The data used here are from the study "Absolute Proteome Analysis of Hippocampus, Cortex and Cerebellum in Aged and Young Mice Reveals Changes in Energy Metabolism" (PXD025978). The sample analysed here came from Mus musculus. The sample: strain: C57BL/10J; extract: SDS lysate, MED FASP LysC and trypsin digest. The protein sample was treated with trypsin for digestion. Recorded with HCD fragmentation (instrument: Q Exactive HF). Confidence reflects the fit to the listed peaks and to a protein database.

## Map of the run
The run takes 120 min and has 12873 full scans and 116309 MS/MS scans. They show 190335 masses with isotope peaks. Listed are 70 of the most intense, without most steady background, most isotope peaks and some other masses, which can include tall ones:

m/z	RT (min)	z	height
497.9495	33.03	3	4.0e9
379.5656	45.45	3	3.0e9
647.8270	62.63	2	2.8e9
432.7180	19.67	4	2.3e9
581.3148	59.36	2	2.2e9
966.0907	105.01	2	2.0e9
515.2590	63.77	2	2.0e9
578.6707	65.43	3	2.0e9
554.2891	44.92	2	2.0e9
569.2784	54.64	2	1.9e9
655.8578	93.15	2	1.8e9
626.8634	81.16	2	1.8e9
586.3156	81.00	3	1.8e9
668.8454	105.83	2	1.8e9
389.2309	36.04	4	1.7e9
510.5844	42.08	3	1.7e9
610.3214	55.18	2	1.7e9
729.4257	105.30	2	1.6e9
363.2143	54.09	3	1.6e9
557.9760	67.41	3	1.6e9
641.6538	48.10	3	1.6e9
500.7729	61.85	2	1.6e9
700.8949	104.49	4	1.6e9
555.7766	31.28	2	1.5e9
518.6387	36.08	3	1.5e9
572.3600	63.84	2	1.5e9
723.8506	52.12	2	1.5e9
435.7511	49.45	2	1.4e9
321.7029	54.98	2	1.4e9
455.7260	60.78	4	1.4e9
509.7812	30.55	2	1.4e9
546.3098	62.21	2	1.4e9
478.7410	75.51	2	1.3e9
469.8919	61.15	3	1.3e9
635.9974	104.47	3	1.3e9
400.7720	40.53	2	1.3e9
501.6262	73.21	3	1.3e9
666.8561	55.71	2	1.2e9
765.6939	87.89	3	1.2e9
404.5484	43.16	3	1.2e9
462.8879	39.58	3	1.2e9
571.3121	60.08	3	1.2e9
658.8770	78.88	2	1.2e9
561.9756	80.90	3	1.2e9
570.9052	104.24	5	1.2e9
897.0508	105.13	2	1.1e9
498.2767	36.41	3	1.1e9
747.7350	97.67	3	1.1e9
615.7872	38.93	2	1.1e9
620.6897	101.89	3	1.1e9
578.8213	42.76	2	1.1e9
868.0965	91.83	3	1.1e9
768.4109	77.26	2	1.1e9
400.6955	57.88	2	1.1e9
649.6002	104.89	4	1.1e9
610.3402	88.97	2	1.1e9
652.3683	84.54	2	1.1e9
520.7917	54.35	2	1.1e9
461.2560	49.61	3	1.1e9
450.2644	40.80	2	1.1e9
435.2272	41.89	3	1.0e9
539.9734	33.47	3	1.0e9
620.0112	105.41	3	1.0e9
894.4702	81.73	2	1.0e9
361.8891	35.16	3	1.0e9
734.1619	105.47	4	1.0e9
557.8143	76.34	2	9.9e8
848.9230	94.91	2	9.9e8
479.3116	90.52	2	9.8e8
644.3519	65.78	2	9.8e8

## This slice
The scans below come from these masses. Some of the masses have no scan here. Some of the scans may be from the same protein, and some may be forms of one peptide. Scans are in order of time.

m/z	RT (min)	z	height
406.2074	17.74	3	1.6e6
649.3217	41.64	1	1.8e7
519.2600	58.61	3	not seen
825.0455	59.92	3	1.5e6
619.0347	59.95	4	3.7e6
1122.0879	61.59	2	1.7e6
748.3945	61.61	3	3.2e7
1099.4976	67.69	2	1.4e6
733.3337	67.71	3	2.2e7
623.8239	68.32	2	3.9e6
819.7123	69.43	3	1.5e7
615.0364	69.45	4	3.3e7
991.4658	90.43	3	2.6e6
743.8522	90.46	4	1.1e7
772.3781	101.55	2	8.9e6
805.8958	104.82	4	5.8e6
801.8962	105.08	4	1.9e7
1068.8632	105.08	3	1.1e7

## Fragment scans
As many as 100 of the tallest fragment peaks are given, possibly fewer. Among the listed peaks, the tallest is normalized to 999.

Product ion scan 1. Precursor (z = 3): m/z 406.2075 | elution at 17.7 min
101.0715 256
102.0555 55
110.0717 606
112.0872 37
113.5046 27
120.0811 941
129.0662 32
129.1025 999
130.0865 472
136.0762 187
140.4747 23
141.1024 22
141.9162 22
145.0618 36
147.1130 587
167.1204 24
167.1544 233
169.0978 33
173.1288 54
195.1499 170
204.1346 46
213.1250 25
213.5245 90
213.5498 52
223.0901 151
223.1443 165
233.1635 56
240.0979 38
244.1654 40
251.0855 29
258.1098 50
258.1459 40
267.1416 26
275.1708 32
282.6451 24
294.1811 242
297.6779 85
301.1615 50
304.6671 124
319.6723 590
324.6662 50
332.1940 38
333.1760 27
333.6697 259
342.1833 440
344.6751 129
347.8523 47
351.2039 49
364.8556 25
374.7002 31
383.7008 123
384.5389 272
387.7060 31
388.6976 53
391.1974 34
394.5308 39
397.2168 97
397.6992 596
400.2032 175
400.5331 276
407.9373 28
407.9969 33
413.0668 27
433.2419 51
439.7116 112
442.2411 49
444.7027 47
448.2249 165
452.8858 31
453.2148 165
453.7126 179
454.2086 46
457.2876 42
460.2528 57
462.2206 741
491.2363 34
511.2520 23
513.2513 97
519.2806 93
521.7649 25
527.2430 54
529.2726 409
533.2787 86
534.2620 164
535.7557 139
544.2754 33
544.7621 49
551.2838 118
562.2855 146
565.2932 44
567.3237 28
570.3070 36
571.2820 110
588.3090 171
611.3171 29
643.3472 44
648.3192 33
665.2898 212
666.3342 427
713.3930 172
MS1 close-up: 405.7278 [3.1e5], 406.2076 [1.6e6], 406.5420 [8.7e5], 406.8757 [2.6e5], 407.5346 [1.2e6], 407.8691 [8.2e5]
Ions assigned: y1 +K at 147.1130 | y2 +F at 294.1811 | y4 +QE at 551.2838 | y5^2 +H at 344.6751 | y9^2 at 565.2932 | b2 +SG at 145.0618 | b3 +R at 301.1615 | b5 +LN[Deamidated] at 529.2726 | b6 +H at 666.3342 | b6^2 at 333.6697 | b7^2 +Q at 397.6992 | b8^2 +E at 462.2206 | b9^2 +F at 535.7557 | y1-18 at 129.1025 | y1-17 at 130.0865 | y4-17 at 534.2620 | y4-18^2 at 267.1416 | b4-17 at 397.2168 | b6-18 at 648.3192 | b6-18^2 at 324.6662 | b7-18^2 at 388.6976 | b8-18^2 at 453.2148 | b8-17^2 at 453.7126 | b9-17^2 at 527.2430 | parent-18^3 at 400.2032 | parent-17^3 at 400.5331 | QE-18 internal at 240.0979 | QE internal at 258.1098 | GRLN[Deamidated] internal at 442.2411 | immonium Q at 101.0715 | immonium E at 102.0555 | immonium H at 110.0717 | immonium R-17 at 112.0872 | immonium F at 120.0811
Sequence: SGRLN[Deamidated]HQEFK, 99%
Source protein: Spectrin alpha chain, non-erythrocytic 1 (Sptan1, P16546)

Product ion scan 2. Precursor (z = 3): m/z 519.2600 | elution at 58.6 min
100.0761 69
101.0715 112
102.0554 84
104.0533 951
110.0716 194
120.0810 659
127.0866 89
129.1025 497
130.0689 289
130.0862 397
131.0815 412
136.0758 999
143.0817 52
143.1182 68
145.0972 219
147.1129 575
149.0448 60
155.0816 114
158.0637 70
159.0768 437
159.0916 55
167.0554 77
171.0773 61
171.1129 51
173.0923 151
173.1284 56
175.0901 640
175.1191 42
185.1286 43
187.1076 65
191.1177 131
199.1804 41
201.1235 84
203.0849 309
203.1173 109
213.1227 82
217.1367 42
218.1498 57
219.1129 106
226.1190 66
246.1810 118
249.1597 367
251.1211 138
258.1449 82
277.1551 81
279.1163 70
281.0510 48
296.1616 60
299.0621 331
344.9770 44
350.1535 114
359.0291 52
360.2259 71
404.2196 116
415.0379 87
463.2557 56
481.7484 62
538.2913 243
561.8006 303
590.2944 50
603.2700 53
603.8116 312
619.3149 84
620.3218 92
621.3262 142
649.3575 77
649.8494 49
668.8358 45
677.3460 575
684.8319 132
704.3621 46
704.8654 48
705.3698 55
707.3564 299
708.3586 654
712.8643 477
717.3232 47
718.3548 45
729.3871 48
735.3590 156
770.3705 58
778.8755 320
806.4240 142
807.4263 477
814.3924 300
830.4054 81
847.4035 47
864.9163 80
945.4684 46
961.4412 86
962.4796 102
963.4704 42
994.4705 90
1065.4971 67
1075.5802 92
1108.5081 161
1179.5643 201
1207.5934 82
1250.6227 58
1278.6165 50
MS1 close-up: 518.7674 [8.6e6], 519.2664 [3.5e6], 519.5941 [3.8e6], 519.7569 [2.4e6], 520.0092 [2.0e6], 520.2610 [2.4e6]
Ions assigned: y1 +K at 147.1129 | y2 +V at 246.1810 | y3 +N at 360.2259 | y8^2 at 481.7484 | y9 +I at 1075.5802 | y9^2 at 538.2913 | y10^2 +M at 603.8116 | y11^2 +F at 677.3460 | y12^2 +A at 712.8643 | b2 +MA at 203.0849 | b3 +F at 350.1535 | y1-18 at 129.1025 | y1-17 at 130.0862 | y8-17 at 945.4684 | y11-17^2 at 668.8358 | a2 at 175.0901 | immonium E at 102.0554 | immonium M at 104.0533 | immonium F at 120.0810
Sequence: MAFMISRETENVK, 99%
Source protein: Spectrin alpha chain, non-erythrocytic 1 (Sptan1, P16546)

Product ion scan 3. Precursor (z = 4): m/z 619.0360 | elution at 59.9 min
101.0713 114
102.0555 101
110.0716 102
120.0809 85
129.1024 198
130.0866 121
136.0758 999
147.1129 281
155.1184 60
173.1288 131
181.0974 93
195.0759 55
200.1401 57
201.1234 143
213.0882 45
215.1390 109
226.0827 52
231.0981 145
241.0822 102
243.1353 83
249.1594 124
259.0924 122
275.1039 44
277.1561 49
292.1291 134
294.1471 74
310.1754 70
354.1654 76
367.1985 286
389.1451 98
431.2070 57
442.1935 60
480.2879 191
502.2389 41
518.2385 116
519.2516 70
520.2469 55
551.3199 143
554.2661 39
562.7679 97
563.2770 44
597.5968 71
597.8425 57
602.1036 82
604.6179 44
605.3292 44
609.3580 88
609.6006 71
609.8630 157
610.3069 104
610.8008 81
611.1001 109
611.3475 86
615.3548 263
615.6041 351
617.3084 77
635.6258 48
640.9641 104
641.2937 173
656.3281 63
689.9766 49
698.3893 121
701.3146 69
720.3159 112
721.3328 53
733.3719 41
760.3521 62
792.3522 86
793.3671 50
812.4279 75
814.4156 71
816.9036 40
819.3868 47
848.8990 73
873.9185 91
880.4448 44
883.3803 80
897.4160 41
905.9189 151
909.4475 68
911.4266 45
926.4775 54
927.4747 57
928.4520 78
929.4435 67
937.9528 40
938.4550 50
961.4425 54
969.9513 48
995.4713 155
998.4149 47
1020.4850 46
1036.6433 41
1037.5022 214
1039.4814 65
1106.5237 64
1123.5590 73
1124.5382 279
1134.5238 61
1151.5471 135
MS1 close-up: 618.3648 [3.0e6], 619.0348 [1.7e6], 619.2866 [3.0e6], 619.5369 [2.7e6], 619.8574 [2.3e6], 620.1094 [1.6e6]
Ions assigned: y1 +K at 147.1129 | y2 +M[Oxidation] at 294.1471 | y3 +H at 431.2070 | y4 +S at 518.2385 | y5 +V at 617.3084 | y6 +C at 720.3159 | y7 +Y at 883.3803 | y7^2 at 442.1935 | y8 +D at 998.4149 | y13^2 at 792.3522 | y14^2 +L at 848.8990 | y15^2 +N at 905.9189 | y16^2 +Q at 969.9513 | y17^3 +Y at 701.3146 | b2 +EE at 259.0924 | y1-18 at 129.1024 | y1-17 at 130.0866 | y7-64 at 819.3868 | y13-64^2 at 760.3521 | y15-64^2 at 873.9185 | b2-18 at 241.0822 | b3-18 at 354.1654 | a1 at 102.0555 | a2 at 231.0981 | immonium Q at 101.0713 | immonium H at 110.0716 | immonium Y at 136.0758
Sequence: EELYQNLTREQADYCVSHM[Oxidation]K, 95%
Source protein: Spectrin alpha chain, non-erythrocytic 1 (Sptan1, P16546)

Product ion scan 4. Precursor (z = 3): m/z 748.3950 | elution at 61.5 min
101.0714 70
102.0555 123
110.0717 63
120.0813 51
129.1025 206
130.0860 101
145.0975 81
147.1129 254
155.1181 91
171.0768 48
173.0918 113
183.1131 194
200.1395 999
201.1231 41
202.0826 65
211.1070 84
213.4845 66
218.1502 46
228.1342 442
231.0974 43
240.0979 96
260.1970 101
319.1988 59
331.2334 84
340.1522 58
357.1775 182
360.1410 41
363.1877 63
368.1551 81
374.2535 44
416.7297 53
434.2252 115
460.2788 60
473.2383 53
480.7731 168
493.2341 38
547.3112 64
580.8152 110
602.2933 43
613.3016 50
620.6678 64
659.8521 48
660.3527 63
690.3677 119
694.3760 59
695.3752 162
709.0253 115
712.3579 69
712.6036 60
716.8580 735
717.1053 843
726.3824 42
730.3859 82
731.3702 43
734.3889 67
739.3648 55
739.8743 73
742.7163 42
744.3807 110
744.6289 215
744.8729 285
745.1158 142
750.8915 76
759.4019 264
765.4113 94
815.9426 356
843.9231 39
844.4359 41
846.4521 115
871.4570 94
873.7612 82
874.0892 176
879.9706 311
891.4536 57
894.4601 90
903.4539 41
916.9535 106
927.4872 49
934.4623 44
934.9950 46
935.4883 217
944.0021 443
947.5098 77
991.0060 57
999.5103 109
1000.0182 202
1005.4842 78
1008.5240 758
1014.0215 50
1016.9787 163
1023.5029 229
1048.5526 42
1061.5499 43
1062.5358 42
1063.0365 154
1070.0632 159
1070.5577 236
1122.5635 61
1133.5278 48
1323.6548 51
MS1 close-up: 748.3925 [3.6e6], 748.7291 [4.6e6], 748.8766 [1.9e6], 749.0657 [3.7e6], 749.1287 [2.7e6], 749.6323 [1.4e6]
Ions assigned: y1 +K at 147.1129 | y2 +L at 260.1970 | y3 +A at 331.2334 | y4 +E at 460.2788 | y6 +TE at 690.3677 | y8 +GV at 846.4521 | y9 +T at 947.5098 | y10 +T at 1048.5526 | y12^2 +RN at 659.8521 | y13^2 +A at 695.3752 | y14^2 +Q at 759.4019 | y15^2 +I at 815.9426 | y16^2 +Q at 879.9706 | y17^2 +Q at 944.0021 | y18^2 +E at 1008.5240 | b2 +NL at 228.1342 | b3 +E at 357.1775 | b5 +QQ at 613.3016 | b6 +I at 726.3824 | y1-18 at 129.1025 | y1-17 at 130.0860 | y14-17^2 at 750.8915 | y16-17^2 at 871.4570 | y17-18^2 at 934.9950 | y17-17^2 at 935.4883 | y18-18^2 at 999.5103 | y18-17^2 at 1000.0182 | b2-17 at 211.1070 | b3-17 at 340.1522 | a2 at 200.1395 | parent-17^3 at 742.7163 | VT-18 internal at 183.1131 | VT internal at 201.1231 | TE internal at 231.0974 | TEE internal at 360.1410 | immonium Q at 101.0714 | immonium E at 102.0555 | y12^2 isotope at 660.3527
Sequence: NLEQQIQARNTTGVTEEALK, 99%
Source protein: Spectrin alpha chain, non-erythrocytic 1 (Sptan1, P16546)

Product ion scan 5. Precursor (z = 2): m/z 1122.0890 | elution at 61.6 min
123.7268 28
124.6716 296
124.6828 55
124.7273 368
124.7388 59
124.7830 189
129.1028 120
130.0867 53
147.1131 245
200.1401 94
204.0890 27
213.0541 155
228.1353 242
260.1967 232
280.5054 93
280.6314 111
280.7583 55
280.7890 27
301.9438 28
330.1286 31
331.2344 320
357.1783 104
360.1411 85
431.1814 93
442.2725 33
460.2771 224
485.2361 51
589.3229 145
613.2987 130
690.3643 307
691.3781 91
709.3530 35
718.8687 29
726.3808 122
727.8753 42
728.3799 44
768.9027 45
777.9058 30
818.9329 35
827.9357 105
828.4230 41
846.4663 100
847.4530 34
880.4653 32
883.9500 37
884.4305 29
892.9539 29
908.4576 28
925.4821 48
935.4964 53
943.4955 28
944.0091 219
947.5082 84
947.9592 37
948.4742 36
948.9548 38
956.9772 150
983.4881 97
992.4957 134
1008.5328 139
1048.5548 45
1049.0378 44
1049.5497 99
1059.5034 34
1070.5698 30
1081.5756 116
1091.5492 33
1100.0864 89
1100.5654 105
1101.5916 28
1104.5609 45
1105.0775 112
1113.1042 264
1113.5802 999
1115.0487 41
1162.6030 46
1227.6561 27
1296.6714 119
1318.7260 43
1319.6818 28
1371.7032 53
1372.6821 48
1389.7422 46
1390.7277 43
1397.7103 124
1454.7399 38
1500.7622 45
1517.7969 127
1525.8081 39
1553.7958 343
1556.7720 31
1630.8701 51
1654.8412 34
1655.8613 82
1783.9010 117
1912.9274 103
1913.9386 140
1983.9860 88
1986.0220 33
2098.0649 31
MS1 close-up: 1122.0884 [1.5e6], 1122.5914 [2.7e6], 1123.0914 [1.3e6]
Same neutral mass as scan 4, in a different charge state and at about the same time. The peaks in common include scan 4's y3, y4, y6, y8, y9, y10, y17^2 and y18^2.
Ions assigned: y1 +K at 147.1131 | y2 +L at 260.1967 | y3 +A at 331.2344 | y4 +E at 460.2771 | y5 +E at 589.3229 | y6 +T at 690.3643 | y8 +GV at 846.4663 | y9 +T at 947.5082 | y10 +T at 1048.5548 | y11 +N at 1162.6030 | y13 +AR at 1389.7422 | y14 +Q at 1517.7969 | y15 +I at 1630.8701 | y17^2 +QQ at 944.0091 | y18^2 +E at 1008.5328 | b2 +NL at 228.1353 | b3 +E at 357.1783 | b4 +Q at 485.2361 | b5 +Q at 613.2987 | b6 +I at 726.3808 | b8 +QA at 925.4821 | b9 +R at 1081.5756 | b11 +NT at 1296.6714 | b12 +T at 1397.7103 | b13 +G at 1454.7399 | b13^2 at 727.8753 | b14 +V at 1553.7958 | b15 +T at 1654.8412 | b15^2 at 827.9357 | b16 +E at 1783.9010 | b17 +E at 1912.9274 | b17^2 at 956.9772 | b18 +A at 1983.9860 | b18^2 at 992.4957 | b19^2 +L at 1049.0378 | y1-18 at 129.1028 | y1-17 at 130.0867 | y4-18 at 442.2725 | y14-17 at 1500.7622 | y17-17^2 at 935.4964 | b6-17 at 709.3530 | b8-17 at 908.4576 | b13-18^2 at 718.8687 | b14-17^2 at 768.9027 | b15-18^2 at 818.9329 | b16-17^2 at 883.9500 | b17-18^2 at 947.9592 | b17-17^2 at 948.4742 | b18-18^2 at 983.4881 | a2 at 200.1401 | a14 at 1525.8081 | parent-17^2 at 1113.5802 | EEA internal at 330.1286 | TEE internal at 360.1411 | TEEA internal at 431.1814 | b13^2 isotope at 728.3799 | b17 isotope at 1913.9386
Sequence: NLEQQIQARNTTGVTEEALK, 99%
Source protein: Spectrin alpha chain, non-erythrocytic 1 (Sptan1, P16546)

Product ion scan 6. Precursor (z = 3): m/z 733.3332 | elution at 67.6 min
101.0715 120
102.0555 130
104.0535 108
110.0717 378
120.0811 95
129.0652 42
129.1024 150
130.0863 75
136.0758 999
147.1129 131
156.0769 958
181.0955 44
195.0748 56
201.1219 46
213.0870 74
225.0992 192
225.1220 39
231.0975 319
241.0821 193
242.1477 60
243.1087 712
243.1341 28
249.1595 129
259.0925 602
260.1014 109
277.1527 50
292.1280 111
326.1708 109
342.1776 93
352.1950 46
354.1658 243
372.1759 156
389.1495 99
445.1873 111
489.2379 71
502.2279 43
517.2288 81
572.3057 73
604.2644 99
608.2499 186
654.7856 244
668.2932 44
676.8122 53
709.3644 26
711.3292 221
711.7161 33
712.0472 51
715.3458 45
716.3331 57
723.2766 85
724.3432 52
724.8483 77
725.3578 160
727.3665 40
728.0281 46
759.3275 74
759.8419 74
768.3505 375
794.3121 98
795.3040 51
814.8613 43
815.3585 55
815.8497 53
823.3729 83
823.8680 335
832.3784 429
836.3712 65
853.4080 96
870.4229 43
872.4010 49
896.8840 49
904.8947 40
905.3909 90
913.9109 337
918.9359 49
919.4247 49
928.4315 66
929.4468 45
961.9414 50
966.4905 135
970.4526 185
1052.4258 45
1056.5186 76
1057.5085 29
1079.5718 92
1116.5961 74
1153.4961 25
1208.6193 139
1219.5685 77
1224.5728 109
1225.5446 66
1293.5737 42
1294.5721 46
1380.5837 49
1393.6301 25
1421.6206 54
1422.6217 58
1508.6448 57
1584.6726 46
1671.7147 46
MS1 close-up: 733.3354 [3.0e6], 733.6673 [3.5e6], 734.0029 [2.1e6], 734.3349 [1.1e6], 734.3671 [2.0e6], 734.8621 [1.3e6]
Compared with scan 3, the neutral mass is about 275.14 Da lighter. Recurring here: that scan's b2. Shifted by that mass: that scan's y4 to 243.1087 (y2 here), y5 to 342.1776 (y3 here), y6 to 445.1873 (y4 here), y7 to 608.2499 (y5 here), y8 to 723.2766 (y6 here).
Ions assigned: y1 +H at 156.0769 | y2 +S at 243.1087 | y3 +V at 342.1776 | y4 +C at 445.1873 | y5 +Y at 608.2499 | y6 +D at 723.2766 | y7 +A at 794.3121 | y10^2 +REQ at 604.2644 | y11^2 +T at 654.7856 | y12^2 +L at 711.3292 | y13^2 +N at 768.3505 | y14^2 +Q at 832.3784 | y15^2 +Y at 913.9109 | y16^2 +L at 970.4526 | b2 +EE at 259.0925 | b3 +L at 372.1759 | y2-18 at 225.0992 | y13-17^2 at 759.8419 | y14-18^2 at 823.3729 | y14-17^2 at 823.8680 | y15-17^2 at 905.3909 | y16-17^2 at 961.9414 | b2-18 at 241.0821 | b3-18 at 354.1658 | b4-18 at 517.2288 | b6-18 at 759.3275 | a1 at 102.0555 | a2 at 231.0975 | EL-18 internal at 225.1220 | EL internal at 243.1341 | LY-28 internal at 249.1595 | LY internal at 277.1527 | YQ internal at 292.1280 | immonium Q at 101.0715 | immonium H at 110.0717 | immonium Y at 136.0758
Sequence: EELYQNLTREQADYCVSH, 99%
Source protein: Spectrin alpha chain, non-erythrocytic 1 (Sptan1, P16546)

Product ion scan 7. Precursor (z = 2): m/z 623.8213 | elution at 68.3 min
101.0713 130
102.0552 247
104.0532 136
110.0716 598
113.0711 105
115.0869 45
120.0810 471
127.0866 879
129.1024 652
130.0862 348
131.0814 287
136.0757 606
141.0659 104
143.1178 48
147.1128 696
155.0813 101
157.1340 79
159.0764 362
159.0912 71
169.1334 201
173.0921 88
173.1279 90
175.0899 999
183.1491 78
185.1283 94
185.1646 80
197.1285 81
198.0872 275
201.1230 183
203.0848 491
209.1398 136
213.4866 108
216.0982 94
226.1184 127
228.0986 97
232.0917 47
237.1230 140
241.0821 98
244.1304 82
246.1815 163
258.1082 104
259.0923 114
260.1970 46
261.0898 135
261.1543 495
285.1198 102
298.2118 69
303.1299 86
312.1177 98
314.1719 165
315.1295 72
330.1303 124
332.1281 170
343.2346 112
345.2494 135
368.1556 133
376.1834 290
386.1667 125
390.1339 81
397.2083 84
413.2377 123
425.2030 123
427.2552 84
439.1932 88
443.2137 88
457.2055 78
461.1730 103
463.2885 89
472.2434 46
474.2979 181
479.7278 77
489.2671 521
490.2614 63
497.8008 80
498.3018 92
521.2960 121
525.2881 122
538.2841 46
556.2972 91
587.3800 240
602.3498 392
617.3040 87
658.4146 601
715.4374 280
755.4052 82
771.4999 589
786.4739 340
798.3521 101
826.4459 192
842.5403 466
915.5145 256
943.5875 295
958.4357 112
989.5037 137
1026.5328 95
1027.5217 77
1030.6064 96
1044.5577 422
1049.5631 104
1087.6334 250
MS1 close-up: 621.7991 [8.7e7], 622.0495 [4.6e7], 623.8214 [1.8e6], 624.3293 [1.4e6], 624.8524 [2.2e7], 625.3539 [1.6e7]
Ions assigned: y1 +K at 147.1128 | y2 +N at 261.1543 | y3 +D at 376.1834 | y4 +L at 489.2671 | y5 +I at 602.3498 | y6 +L at 715.4374 | y7 +A at 786.4739 | y8 +E at 915.5145 | y9 +E at 1044.5577 | b2 +AM at 203.0848 | b3 +E at 332.1281 | b4 +E at 461.1730 | y1-18 at 129.1024 | y1-17 at 130.0862 | y2-17 at 244.1304 | y4-17 at 472.2434 | y9-17 at 1027.5217 | a2 at 175.0899 | ALI internal at 298.2118 | EEA-18 internal at 312.1177 | EAL internal at 314.1719 | EEA internal at 330.1303 | MEE internal at 390.1339 | EALI internal at 427.2552 | EEAL internal at 443.2137 | immonium E at 102.0552 | immonium M at 104.0532
Sequence: AMEEALILDNK, 99%
Source protein: Spectrin alpha chain, non-erythrocytic 1 (Sptan1, P16546)

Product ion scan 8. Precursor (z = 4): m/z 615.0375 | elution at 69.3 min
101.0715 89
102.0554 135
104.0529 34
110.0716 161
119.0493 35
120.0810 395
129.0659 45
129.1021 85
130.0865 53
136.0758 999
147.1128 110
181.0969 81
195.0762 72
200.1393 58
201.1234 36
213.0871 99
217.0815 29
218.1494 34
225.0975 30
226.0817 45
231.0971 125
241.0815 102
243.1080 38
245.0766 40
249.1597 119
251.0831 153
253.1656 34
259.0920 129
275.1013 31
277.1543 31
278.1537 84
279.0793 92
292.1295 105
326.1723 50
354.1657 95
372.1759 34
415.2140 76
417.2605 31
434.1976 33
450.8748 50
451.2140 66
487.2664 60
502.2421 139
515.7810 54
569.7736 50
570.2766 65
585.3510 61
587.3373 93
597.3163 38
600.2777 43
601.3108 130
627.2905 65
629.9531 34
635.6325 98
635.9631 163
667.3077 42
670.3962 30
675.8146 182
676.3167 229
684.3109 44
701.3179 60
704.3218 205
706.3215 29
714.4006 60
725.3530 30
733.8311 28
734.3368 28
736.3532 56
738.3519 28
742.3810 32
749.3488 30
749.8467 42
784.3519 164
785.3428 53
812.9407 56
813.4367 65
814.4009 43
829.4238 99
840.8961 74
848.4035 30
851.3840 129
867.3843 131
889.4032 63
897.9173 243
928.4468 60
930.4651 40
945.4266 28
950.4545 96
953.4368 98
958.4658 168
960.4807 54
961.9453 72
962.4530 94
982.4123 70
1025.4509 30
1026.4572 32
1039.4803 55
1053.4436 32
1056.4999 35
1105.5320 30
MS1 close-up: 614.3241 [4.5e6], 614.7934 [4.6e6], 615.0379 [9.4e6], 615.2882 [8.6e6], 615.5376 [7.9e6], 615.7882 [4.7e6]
Relative to scan 3, the neutral mass is about 15.99 Da lighter. Shared peaks include that scan's b2 and y1. Shifted by that mass: scan 3's y2 to 278.1537, y3 to 415.2140, y4 to 502.2421, y5 to 601.3108, y6 to 704.3218.
Ions assigned: y1 +K at 147.1128 | y2 +M at 278.1537 | y3 +H at 415.2140 | y4 +S at 502.2421 | y5 +V at 601.3108 | y6 +C at 704.3218 | y7 +Y at 867.3843 | y7^2 at 434.1976 | y8 +D at 982.4123 | y9 +A at 1053.4436 | y12^2 +REQ at 733.8311 | y13^2 +T at 784.3519 | y14^2 +L at 840.8961 | y15^2 +N at 897.9173 | y16^2 +Q at 961.9453 | b2 +EE at 259.0920 | b3 +L at 372.1759 | b12^2 at 738.3519 | y1-18 at 129.1021 | y1-17 at 130.0865 | y15-17^2 at 889.4032 | y16-17^2 at 953.4368 | b2-18 at 241.0815 | b3-18 at 354.1657 | a1 at 102.0554 | a2 at 231.0971 | SH internal at 225.0975 | QN internal at 243.1080 | LY-28 internal at 249.1597 | LY internal at 277.1543 | YQ internal at 292.1295 | immonium Q at 101.0715 | immonium M at 104.0529 | immonium H at 110.0716 | immonium Y at 136.0758 | y12^2 isotope at 734.3368 | y16^2 isotope at 962.4530
Sequence: EELYQNLTREQADYCVSHMK, 99%
Source protein: Spectrin alpha chain, non-erythrocytic 1 (Sptan1, P16546)

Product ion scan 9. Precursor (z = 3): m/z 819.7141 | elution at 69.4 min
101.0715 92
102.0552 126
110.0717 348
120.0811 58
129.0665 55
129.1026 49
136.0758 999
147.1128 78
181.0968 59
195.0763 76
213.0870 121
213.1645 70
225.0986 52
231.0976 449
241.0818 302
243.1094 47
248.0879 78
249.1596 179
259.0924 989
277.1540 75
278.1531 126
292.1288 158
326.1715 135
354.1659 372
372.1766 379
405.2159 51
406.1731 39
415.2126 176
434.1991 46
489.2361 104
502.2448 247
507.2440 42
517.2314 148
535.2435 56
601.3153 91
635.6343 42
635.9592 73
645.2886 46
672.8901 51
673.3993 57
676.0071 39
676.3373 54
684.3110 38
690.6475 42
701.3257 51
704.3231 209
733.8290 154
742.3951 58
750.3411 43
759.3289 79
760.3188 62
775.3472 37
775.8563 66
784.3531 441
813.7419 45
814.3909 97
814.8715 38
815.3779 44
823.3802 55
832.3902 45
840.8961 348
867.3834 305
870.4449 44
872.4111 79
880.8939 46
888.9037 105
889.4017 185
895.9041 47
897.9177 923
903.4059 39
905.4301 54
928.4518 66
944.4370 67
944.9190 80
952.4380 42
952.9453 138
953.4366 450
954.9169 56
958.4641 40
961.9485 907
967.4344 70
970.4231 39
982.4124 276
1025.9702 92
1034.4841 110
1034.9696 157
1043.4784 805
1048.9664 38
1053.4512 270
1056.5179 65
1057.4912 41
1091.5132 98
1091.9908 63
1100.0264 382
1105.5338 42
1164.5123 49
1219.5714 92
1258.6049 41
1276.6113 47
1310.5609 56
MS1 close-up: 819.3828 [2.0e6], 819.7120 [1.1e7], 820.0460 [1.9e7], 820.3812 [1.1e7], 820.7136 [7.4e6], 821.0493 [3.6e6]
Same neutral mass as scan 8, at another charge and at about the same time. Shared peaks include that scan's y7^2, y8, y9, y12^2, y13^2, y14^2, y15^2 and y16^2.
Ions assigned: y1 +K at 147.1128 | y2 +M at 278.1531 | y3 +H at 415.2126 | y4 +S at 502.2448 | y5 +V at 601.3153 | y6 +C at 704.3231 | y7 +Y at 867.3834 | y7^2 at 434.1991 | y8 +D at 982.4124 | y9 +A at 1053.4512 | y11 +EQ at 1310.5609 | y12^2 +R at 733.8290 | y13^2 +T at 784.3531 | y14^2 +L at 840.8961 | y15^2 +N at 897.9177 | y16^2 +Q at 961.9485 | y17^2 +Y at 1043.4784 | y18^2 +L at 1100.0264 | b2 +EE at 259.0924 | b3 +L at 372.1766 | b4 +Y at 535.2435 | b10 at 1276.6113 | y1-18 at 129.1026 | y4-17^2 at 243.1094 | y13-18^2 at 775.3472 | y14-17^2 at 832.3902 | y15-18^2 at 888.9037 | y15-17^2 at 889.4017 | y16-18^2 at 952.9453 | y16-17^2 at 953.4366 | y17-17^2 at 1034.9696 | y18-17^2 at 1091.5132 | b2-18 at 241.0818 | b3-18 at 354.1659 | b4-18 at 517.2314 | b5-18 at 645.2886 | b6-18 at 759.3289 | b6-17 at 760.3188 | b7-18 at 872.4111 | b10-18 at 1258.6049 | a1 at 102.0552 | a2 at 231.0976 | a4 at 507.2440 | SH internal at 225.0986 | LY-28 internal at 249.1596 | LY internal at 277.1540 | YQ internal at 292.1288 | LYQ internal at 405.2159 | YQN internal at 406.1731 | immonium Q at 101.0715 | immonium H at 110.0717 | immonium Y at 136.0758
Sequence: EELYQNLTREQADYCVSHMK, 99%
Source protein: Spectrin alpha chain, non-erythrocytic 1 (Sptan1, P16546)

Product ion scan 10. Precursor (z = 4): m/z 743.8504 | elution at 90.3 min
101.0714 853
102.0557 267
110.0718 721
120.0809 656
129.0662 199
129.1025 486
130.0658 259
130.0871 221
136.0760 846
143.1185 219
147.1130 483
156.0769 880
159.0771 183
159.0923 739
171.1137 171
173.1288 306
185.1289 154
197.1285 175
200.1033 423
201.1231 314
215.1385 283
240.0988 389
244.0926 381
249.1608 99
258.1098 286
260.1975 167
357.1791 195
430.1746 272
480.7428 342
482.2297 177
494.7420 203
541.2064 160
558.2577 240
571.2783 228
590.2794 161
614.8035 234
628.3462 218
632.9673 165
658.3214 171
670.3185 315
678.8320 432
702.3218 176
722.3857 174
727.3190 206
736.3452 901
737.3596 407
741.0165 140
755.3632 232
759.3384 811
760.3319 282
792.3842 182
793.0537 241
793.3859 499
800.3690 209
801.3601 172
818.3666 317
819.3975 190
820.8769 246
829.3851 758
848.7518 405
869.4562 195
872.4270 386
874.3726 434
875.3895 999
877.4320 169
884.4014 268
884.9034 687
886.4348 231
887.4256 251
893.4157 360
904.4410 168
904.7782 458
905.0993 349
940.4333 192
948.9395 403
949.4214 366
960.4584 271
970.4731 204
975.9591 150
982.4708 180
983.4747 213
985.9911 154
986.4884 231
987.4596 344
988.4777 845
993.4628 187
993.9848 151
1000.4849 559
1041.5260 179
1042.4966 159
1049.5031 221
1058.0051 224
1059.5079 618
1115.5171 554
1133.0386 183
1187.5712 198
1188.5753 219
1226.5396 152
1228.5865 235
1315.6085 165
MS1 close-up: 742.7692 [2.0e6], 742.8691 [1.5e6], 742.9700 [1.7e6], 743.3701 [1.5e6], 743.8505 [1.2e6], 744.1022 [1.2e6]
Ions assigned: y1 +H at 156.0769 | y4 +RMQ at 571.2783 | y5 +M at 702.3218 | y6 +G at 759.3384 | y7 +L at 872.4270 | y8 +Q at 1000.4849 | y9 +D at 1115.5171 | y9^2 at 558.2577 | y10 +L at 1228.5865 | y10^2 at 614.8035 | y11^2 +Q at 678.8320 | y12^2 +D at 736.3452 | y13^2 +W at 829.3851 | y14^2 +Q at 893.4157 | y17^2 +LAQ at 1049.5031 | b7 at 818.3666 | b8 +G at 875.3895 | b9 +L at 988.4777 | b9^2 at 494.7420 | b10 +A at 1059.5079 | b11 +Q at 1187.5712 | b12^2 +Q at 658.3214 | y11-17^2 at 670.3185 | y13-17^2 at 820.8769 | y14-18^2 at 884.4014 | y14-17^2 at 884.9034 | y15-17^2 at 948.9395 | b7-18 at 800.3690 | b9-18 at 970.4731 | GL-28 internal at 143.1185 | GL internal at 171.1137 | TV-28 internal at 173.1288 | LA internal at 185.1289 | AQ internal at 200.1033 | TV internal at 201.1231 | DQ internal at 244.0926 | DQL internal at 357.1791 | QWD internal at 430.1746 | immonium Q at 101.0714 | immonium E at 102.0557 | immonium H at 110.0718 | immonium Y at 136.0760 | immonium W at 159.0923 | b11 isotope at 1188.5753
Sequence: YTEHSTVGLAQQWDQLDQLGMRMQH, 99%
Source protein: Spectrin alpha chain, non-erythrocytic 1 (Sptan1, P16546)

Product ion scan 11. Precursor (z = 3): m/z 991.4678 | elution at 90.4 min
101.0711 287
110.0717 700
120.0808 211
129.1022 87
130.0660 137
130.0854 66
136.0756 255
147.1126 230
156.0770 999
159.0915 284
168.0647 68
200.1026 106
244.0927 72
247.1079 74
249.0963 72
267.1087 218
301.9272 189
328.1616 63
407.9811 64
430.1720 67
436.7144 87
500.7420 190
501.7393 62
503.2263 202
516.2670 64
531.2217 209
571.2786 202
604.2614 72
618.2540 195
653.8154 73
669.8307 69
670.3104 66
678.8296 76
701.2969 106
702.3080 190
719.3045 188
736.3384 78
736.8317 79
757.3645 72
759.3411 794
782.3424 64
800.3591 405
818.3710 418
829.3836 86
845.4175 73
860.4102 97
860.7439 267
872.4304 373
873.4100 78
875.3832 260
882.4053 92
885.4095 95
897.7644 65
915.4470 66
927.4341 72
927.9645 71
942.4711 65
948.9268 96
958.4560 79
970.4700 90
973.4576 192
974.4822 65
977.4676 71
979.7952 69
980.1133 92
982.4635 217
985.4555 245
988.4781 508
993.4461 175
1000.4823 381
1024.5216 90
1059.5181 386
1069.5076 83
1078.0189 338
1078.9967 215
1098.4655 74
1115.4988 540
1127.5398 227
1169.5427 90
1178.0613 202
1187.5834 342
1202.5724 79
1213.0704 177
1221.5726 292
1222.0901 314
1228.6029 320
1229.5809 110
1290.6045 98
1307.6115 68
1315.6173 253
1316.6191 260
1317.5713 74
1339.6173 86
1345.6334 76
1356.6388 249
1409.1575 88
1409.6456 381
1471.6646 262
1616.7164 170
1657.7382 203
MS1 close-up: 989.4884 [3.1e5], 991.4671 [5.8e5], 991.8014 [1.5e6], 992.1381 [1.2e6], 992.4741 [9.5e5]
Same neutral mass as scan 10, in a different charge state and at about the same time. Recurring here: that scan's y6, y7, y8, y9, y10, y11^2, y12^2 and y13^2.
Ions assigned: y1 +H at 156.0770 | y4 +RMQ at 571.2786 | y5 +M at 702.3080 | y6 +G at 759.3411 | y7 +L at 872.4304 | y7^2 at 436.7144 | y8 +Q at 1000.4823 | y8^2 at 500.7420 | y9 +D at 1115.4988 | y10 +L at 1228.6029 | y11 +Q at 1356.6388 | y11^2 at 678.8296 | y12 +D at 1471.6646 | y12^2 at 736.3384 | y13 +W at 1657.7382 | y13^2 at 829.3836 | y18^2 at 1078.0189 | y19^2 +V at 1127.5398 | y20^2 +T at 1178.0613 | y21^2 +S at 1221.5726 | y22^3 +H at 860.4102 | b4 at 531.2217 | b5 +S at 618.2540 | b6 +T at 719.3045 | b7 +V at 818.3710 | b8 +G at 875.3832 | b9 +L at 988.4781 | b10 +A at 1059.5181 | b11 +Q at 1187.5834 | b12 +Q at 1315.6173 | b14 +WD at 1616.7164 | b24^2 at 1409.1575 | y2-17 at 267.1087 | y9-17 at 1098.4655 | y11-17 at 1339.6173 | y11-18^2 at 669.8307 | y11-17^2 at 670.3104 | y15-17^2 at 948.9268 | y18-17^2 at 1069.5076 | y21-17^2 at 1213.0704 | y23-18^2 at 1345.6334 | b2-18 at 247.1079 | b6-18 at 701.2969 | b7-18 at 800.3591 | b9-18 at 970.4700 | b11-18 at 1169.5427 | a4 at 503.2263 | parent-18^3 at 985.4555 | AQ internal at 200.1026 | DQ internal at 244.0927 | AQQ internal at 328.1616 | QWD internal at 430.1720 | immonium Q at 101.0711 | immonium H at 110.0717 | immonium Y at 136.0756 | immonium W at 159.0915 | y22^3 isotope at 860.7439 | b12 isotope at 1316.6191
Sequence: YTEHSTVGLAQQWDQLDQLGMRMQH, 99%
Source protein: Spectrin alpha chain, non-erythrocytic 1 (Sptan1, P16546)

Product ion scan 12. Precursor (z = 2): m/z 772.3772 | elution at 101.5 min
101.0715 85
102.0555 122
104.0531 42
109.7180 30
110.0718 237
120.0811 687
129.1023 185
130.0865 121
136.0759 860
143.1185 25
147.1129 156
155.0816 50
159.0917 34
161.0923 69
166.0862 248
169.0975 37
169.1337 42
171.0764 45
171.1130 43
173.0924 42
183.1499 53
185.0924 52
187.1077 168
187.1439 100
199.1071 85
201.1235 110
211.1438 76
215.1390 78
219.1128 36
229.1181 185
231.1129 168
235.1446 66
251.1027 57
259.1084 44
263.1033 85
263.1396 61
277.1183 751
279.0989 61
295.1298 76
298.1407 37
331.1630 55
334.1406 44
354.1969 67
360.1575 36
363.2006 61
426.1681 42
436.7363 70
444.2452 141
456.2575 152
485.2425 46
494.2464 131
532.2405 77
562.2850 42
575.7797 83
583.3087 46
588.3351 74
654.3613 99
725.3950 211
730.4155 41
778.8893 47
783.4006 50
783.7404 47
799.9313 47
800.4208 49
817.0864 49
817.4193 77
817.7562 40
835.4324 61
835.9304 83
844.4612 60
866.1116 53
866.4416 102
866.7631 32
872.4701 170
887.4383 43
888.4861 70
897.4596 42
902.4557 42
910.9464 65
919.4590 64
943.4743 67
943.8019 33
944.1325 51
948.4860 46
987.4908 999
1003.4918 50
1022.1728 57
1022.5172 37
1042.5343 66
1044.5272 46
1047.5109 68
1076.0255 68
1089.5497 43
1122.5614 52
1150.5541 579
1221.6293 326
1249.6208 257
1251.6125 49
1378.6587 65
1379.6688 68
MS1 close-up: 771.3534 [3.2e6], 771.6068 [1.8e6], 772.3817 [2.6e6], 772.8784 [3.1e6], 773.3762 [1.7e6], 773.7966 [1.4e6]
Ions assigned: y1 +F at 166.0862 | y2 +E at 295.1298 | b4 at 456.2575 | b6 +PT at 654.3613 | b7 +A at 725.3950 | b7^2 at 363.2006 | b8 +F at 872.4701 | b8^2 at 436.7363 | b9 +D at 987.4908 | b9^2 at 494.2464 | b10 +Y at 1150.5541 | b10^2 at 575.7797 | b11 +V at 1249.6208 | b12 +E at 1378.6587 | y2-18 at 277.1183 | b7-18^2 at 354.1969 | b9-18^2 at 485.2425 | a10 at 1122.5614 | a11 at 1221.6293 | TA-18 internal at 155.0816 | PT-28 internal at 171.1130 | TA internal at 173.0924 | LP-28 internal at 183.1499 | PT internal at 199.1071 | VE-28 internal at 201.1235 | LP internal at 211.1438 | AF internal at 219.1128 | VE internal at 229.1181 | YV-28 internal at 235.1446 | DY-28 internal at 251.1027 | FD internal at 263.1033 | YV internal at 263.1396 | DY internal at 279.0989 | AFD internal at 334.1406 | FDY internal at 426.1681 | PTAFD internal at 532.2405 | immonium E at 102.0555 | immonium F at 120.0811 | immonium Y at 136.0759 | b12 isotope at 1379.6688
Sequence: GRELPTAFDYVEF, 99%
Source protein: Spectrin alpha chain, non-erythrocytic 1 (Sptan1, P16546)

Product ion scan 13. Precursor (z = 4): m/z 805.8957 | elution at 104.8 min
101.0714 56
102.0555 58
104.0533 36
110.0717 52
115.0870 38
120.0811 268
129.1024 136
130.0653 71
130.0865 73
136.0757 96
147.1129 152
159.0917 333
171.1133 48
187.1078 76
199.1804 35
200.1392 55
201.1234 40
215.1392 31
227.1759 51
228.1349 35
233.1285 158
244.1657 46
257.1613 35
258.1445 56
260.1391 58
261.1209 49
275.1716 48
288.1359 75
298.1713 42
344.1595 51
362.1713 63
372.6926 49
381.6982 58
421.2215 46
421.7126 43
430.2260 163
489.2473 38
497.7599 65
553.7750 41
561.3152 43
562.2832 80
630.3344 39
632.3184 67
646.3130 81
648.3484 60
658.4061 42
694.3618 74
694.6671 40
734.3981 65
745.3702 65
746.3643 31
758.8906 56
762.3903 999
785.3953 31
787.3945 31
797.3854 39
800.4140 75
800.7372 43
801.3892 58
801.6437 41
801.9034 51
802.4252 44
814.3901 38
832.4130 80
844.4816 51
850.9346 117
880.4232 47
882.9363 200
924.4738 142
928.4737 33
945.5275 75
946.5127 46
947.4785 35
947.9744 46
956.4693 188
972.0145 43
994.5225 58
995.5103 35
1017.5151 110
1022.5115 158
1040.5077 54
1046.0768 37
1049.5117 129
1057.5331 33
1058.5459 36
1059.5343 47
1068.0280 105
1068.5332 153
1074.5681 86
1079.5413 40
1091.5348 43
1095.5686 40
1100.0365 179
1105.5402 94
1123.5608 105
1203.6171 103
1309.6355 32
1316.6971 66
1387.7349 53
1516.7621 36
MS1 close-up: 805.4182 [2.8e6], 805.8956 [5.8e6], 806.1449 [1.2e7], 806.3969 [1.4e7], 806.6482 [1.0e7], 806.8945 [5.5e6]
Ions assigned: y1 +K at 147.1129 | y2 +Q at 275.1716 | y5 +RNL at 658.4061 | y6 +W at 844.4816 | y7 +T at 945.5275 | y8 +E at 1074.5681 | y9 +E at 1203.6171 | y10 +L at 1316.6971 | y11 +A at 1387.7349 | y12 +E at 1516.7621 | y12^2 at 758.8906 | y13^2 +M[Oxidation] at 832.4130 | y14^2 +T at 882.9363 | y15^2 +F at 956.4693 | y16^2 +W at 1049.5117 | y17^2 +T at 1100.0365 | b5 at 561.3152 | b6 +S at 648.3484 | b7 +N at 762.3903 | b7^2 at 381.6982 | b8^2 +P at 430.2260 | b9 +Y at 1022.5115 | b10 +T at 1123.5608 | b10^2 at 562.2832 | b11 +W at 1309.6355 | y1-18 at 129.1024 | y1-17 at 130.0865 | y2-18 at 257.1613 | y2-17 at 258.1445 | y8-17 at 1057.5331 | y13-64^2 at 800.4140 | y14-64^2 at 850.9346 | y15-64^2 at 924.4738 | y16-64^2 at 1017.5151 | y16-18^2 at 1040.5077 | y17-64^2 at 1068.0280 | b6-18 at 630.3344 | b7-17 at 745.3702 | b7-18^2 at 372.6926 | b8-18^2 at 421.2215 | b8-17^2 at 421.7126 | b10-18 at 1105.5402 | b10-17^2 at 553.7750 | b11-18^2 at 646.3130 | a7 at 734.3981 | parent-18^4 at 801.3892 | parent-17^4 at 801.6437 | VA internal at 171.1133 | NL-28 internal at 200.1392 | NL internal at 228.1349 | TW-28 internal at 260.1391 | TW internal at 288.1359 | PYT-18 internal at 344.1595 | PYT internal at 362.1713 | immonium Q at 101.0714 | immonium E at 102.0555 | immonium M at 104.0533 | immonium F at 120.0811 | immonium Y at 136.0757 | immonium W at 159.0917 | y8-17 isotope at 1058.5459 | y17-64^2 isotope at 1068.5332
Sequence: SFRVASNPYTWFTM[Oxidation]EALEETWRNLQK, 99%
Source protein: Spectrin alpha chain, non-erythrocytic 1 (Sptan1, P16546)

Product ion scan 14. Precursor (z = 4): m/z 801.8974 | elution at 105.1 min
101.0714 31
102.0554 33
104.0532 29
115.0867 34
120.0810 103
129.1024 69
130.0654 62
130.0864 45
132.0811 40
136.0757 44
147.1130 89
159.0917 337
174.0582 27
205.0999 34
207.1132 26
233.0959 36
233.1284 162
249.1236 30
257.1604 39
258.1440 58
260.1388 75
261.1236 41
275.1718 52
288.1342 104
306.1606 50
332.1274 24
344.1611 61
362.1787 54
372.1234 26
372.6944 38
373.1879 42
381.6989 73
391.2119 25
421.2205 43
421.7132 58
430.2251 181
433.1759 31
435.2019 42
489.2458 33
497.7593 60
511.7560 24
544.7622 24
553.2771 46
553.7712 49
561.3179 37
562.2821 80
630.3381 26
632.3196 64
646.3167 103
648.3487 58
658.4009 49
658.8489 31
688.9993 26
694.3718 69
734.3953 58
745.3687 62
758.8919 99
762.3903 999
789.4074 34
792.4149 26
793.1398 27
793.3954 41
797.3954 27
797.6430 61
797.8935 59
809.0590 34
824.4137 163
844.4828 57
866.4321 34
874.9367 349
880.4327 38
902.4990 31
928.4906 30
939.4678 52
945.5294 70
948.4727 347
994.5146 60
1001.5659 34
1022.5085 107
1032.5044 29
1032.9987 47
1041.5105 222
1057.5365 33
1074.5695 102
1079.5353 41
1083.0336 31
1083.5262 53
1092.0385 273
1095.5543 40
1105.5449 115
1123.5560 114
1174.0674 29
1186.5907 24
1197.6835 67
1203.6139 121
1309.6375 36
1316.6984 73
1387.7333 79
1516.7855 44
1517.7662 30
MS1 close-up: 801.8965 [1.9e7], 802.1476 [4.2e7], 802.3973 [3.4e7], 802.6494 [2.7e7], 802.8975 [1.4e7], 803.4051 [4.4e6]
Compared with scan 13, the neutral mass is about 15.99 Da lighter. Recurring here: scan 13's y6, y7, y8, y9, y10, y11, y12 and y12^2. Shifted by that mass, divided by the ion's charge: that scan's y13^2 to 824.4137, y14^2 to 874.9367, y15^2 to 948.4727, y16^2 to 1041.5105, y17^2 to 1092.0385.
Ions assigned: y1 +K at 147.1130 | y2 +Q at 275.1718 | y5 +RNL at 658.4009 | y6 +W at 844.4828 | y7 +T at 945.5294 | y8 +E at 1074.5695 | y9 +E at 1203.6139 | y10 +L at 1316.6984 | y10^2 at 658.8489 | y11 +A at 1387.7333 | y11^2 at 694.3718 | y12 +E at 1516.7855 | y12^2 at 758.8919 | y13^2 +M at 824.4137 | y14^2 +T at 874.9367 | y15^2 +F at 948.4727 | y16^2 +W at 1041.5105 | y17^2 +T at 1092.0385 | b3 +SFR at 391.2119 | b5 +VA at 561.3179 | b6 +S at 648.3487 | b7 +N at 762.3903 | b7^2 at 381.6989 | b8^2 +P at 430.2251 | b9 +Y at 1022.5085 | b9^2 at 511.7560 | b10 +T at 1123.5560 | b10^2 at 562.2821 | b11 +W at 1309.6375 | y1-18 at 129.1024 | y1-17 at 130.0864 | y2-18 at 257.1604 | y2-17 at 258.1440 | y8-17 at 1057.5365 | y9-17 at 1186.5907 | y14-17^2 at 866.4321 | y15-18^2 at 939.4678 | y16-18^2 at 1032.5044 | y16-17^2 at 1032.9987 | y17-18^2 at 1083.0336 | y17-17^2 at 1083.5262 | b6-18 at 630.3381 | b7-17 at 745.3687 | b7-18^2 at 372.6944 | b7-17^2 at 373.1879 | b8-18^2 at 421.2205 | b8-17^2 at 421.7132 | b10-18 at 1105.5449 | b10-18^2 at 553.2771 | b10-17^2 at 553.7712 | b11-18^2 at 646.3167 | a2 at 207.1132 | a7 at 734.3953 | a9 at 994.5146 | a10 at 1095.5543 | parent-18^4 at 797.3954 | parent-17^4 at 797.6430 | TM-28 internal at 205.0999 | TM internal at 233.0959 | PY-28 internal at 233.1284 | FT internal at 249.1236 | TW-28 internal at 260.1388 | PY internal at 261.1236 | TW internal at 288.1342 | MEA internal at 332.1274 | TMEA internal at 433.1759 | TWF internal at 435.2019 | immonium Q at 101.0714 | immonium E at 102.0554 | immonium M at 104.0532 | immonium F at 120.0810 | immonium Y at 136.0757 | immonium W at 159.0917 | parent-17^4 isotope at 797.8935
Sequence: SFRVASNPYTWFTMEALEETWRNLQK, 99%
Source protein: Spectrin alpha chain, non-erythrocytic 1 (Sptan1, P16546)

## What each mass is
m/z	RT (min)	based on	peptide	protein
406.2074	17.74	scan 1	SGRLN[Deamidated]HQEFK	Sptan1
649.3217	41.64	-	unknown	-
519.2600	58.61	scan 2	MAFMISRETENVK	Sptan1
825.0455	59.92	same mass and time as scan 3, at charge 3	EELYQNLTREQADYCVSHM[Oxidation]K	Sptan1
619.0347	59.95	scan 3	EELYQNLTREQADYCVSHM[Oxidation]K	Sptan1
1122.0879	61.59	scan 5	NLEQQIQARNTTGVTEEALK	Sptan1
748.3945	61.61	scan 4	NLEQQIQARNTTGVTEEALK	Sptan1
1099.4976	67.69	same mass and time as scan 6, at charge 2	EELYQNLTREQADYCVSH	Sptan1
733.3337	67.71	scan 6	EELYQNLTREQADYCVSH	Sptan1
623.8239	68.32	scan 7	AMEEALILDNK	Sptan1
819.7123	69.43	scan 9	EELYQNLTREQADYCVSHMK	Sptan1
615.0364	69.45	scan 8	EELYQNLTREQADYCVSHMK	Sptan1
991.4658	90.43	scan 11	YTEHSTVGLAQQWDQLDQLGMRMQH	Sptan1
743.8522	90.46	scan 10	YTEHSTVGLAQQWDQLDQLGMRMQH	Sptan1
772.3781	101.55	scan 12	GRELPTAFDYVEF	Sptan1
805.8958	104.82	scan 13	SFRVASNPYTWFTM[Oxidation]EALEETWRNLQK	Sptan1
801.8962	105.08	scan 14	SFRVASNPYTWFTMEALEETWRNLQK	Sptan1
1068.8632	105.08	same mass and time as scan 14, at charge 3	SFRVASNPYTWFTMEALEETWRNLQK	Sptan1

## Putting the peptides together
- Scans 1, 2, 3, 4, 5, 6, 7, 8, 9, 10, 11, 12, 13 and 14: 9 peptides of Spectrin alpha chain, non-erythrocytic 1 (Sptan1, P16546). These scans cover residues 2159-2184, 2271-2326, 2340-2349, 2392-2404, 2427-2446 and 2453-2465 of its 2472 residues.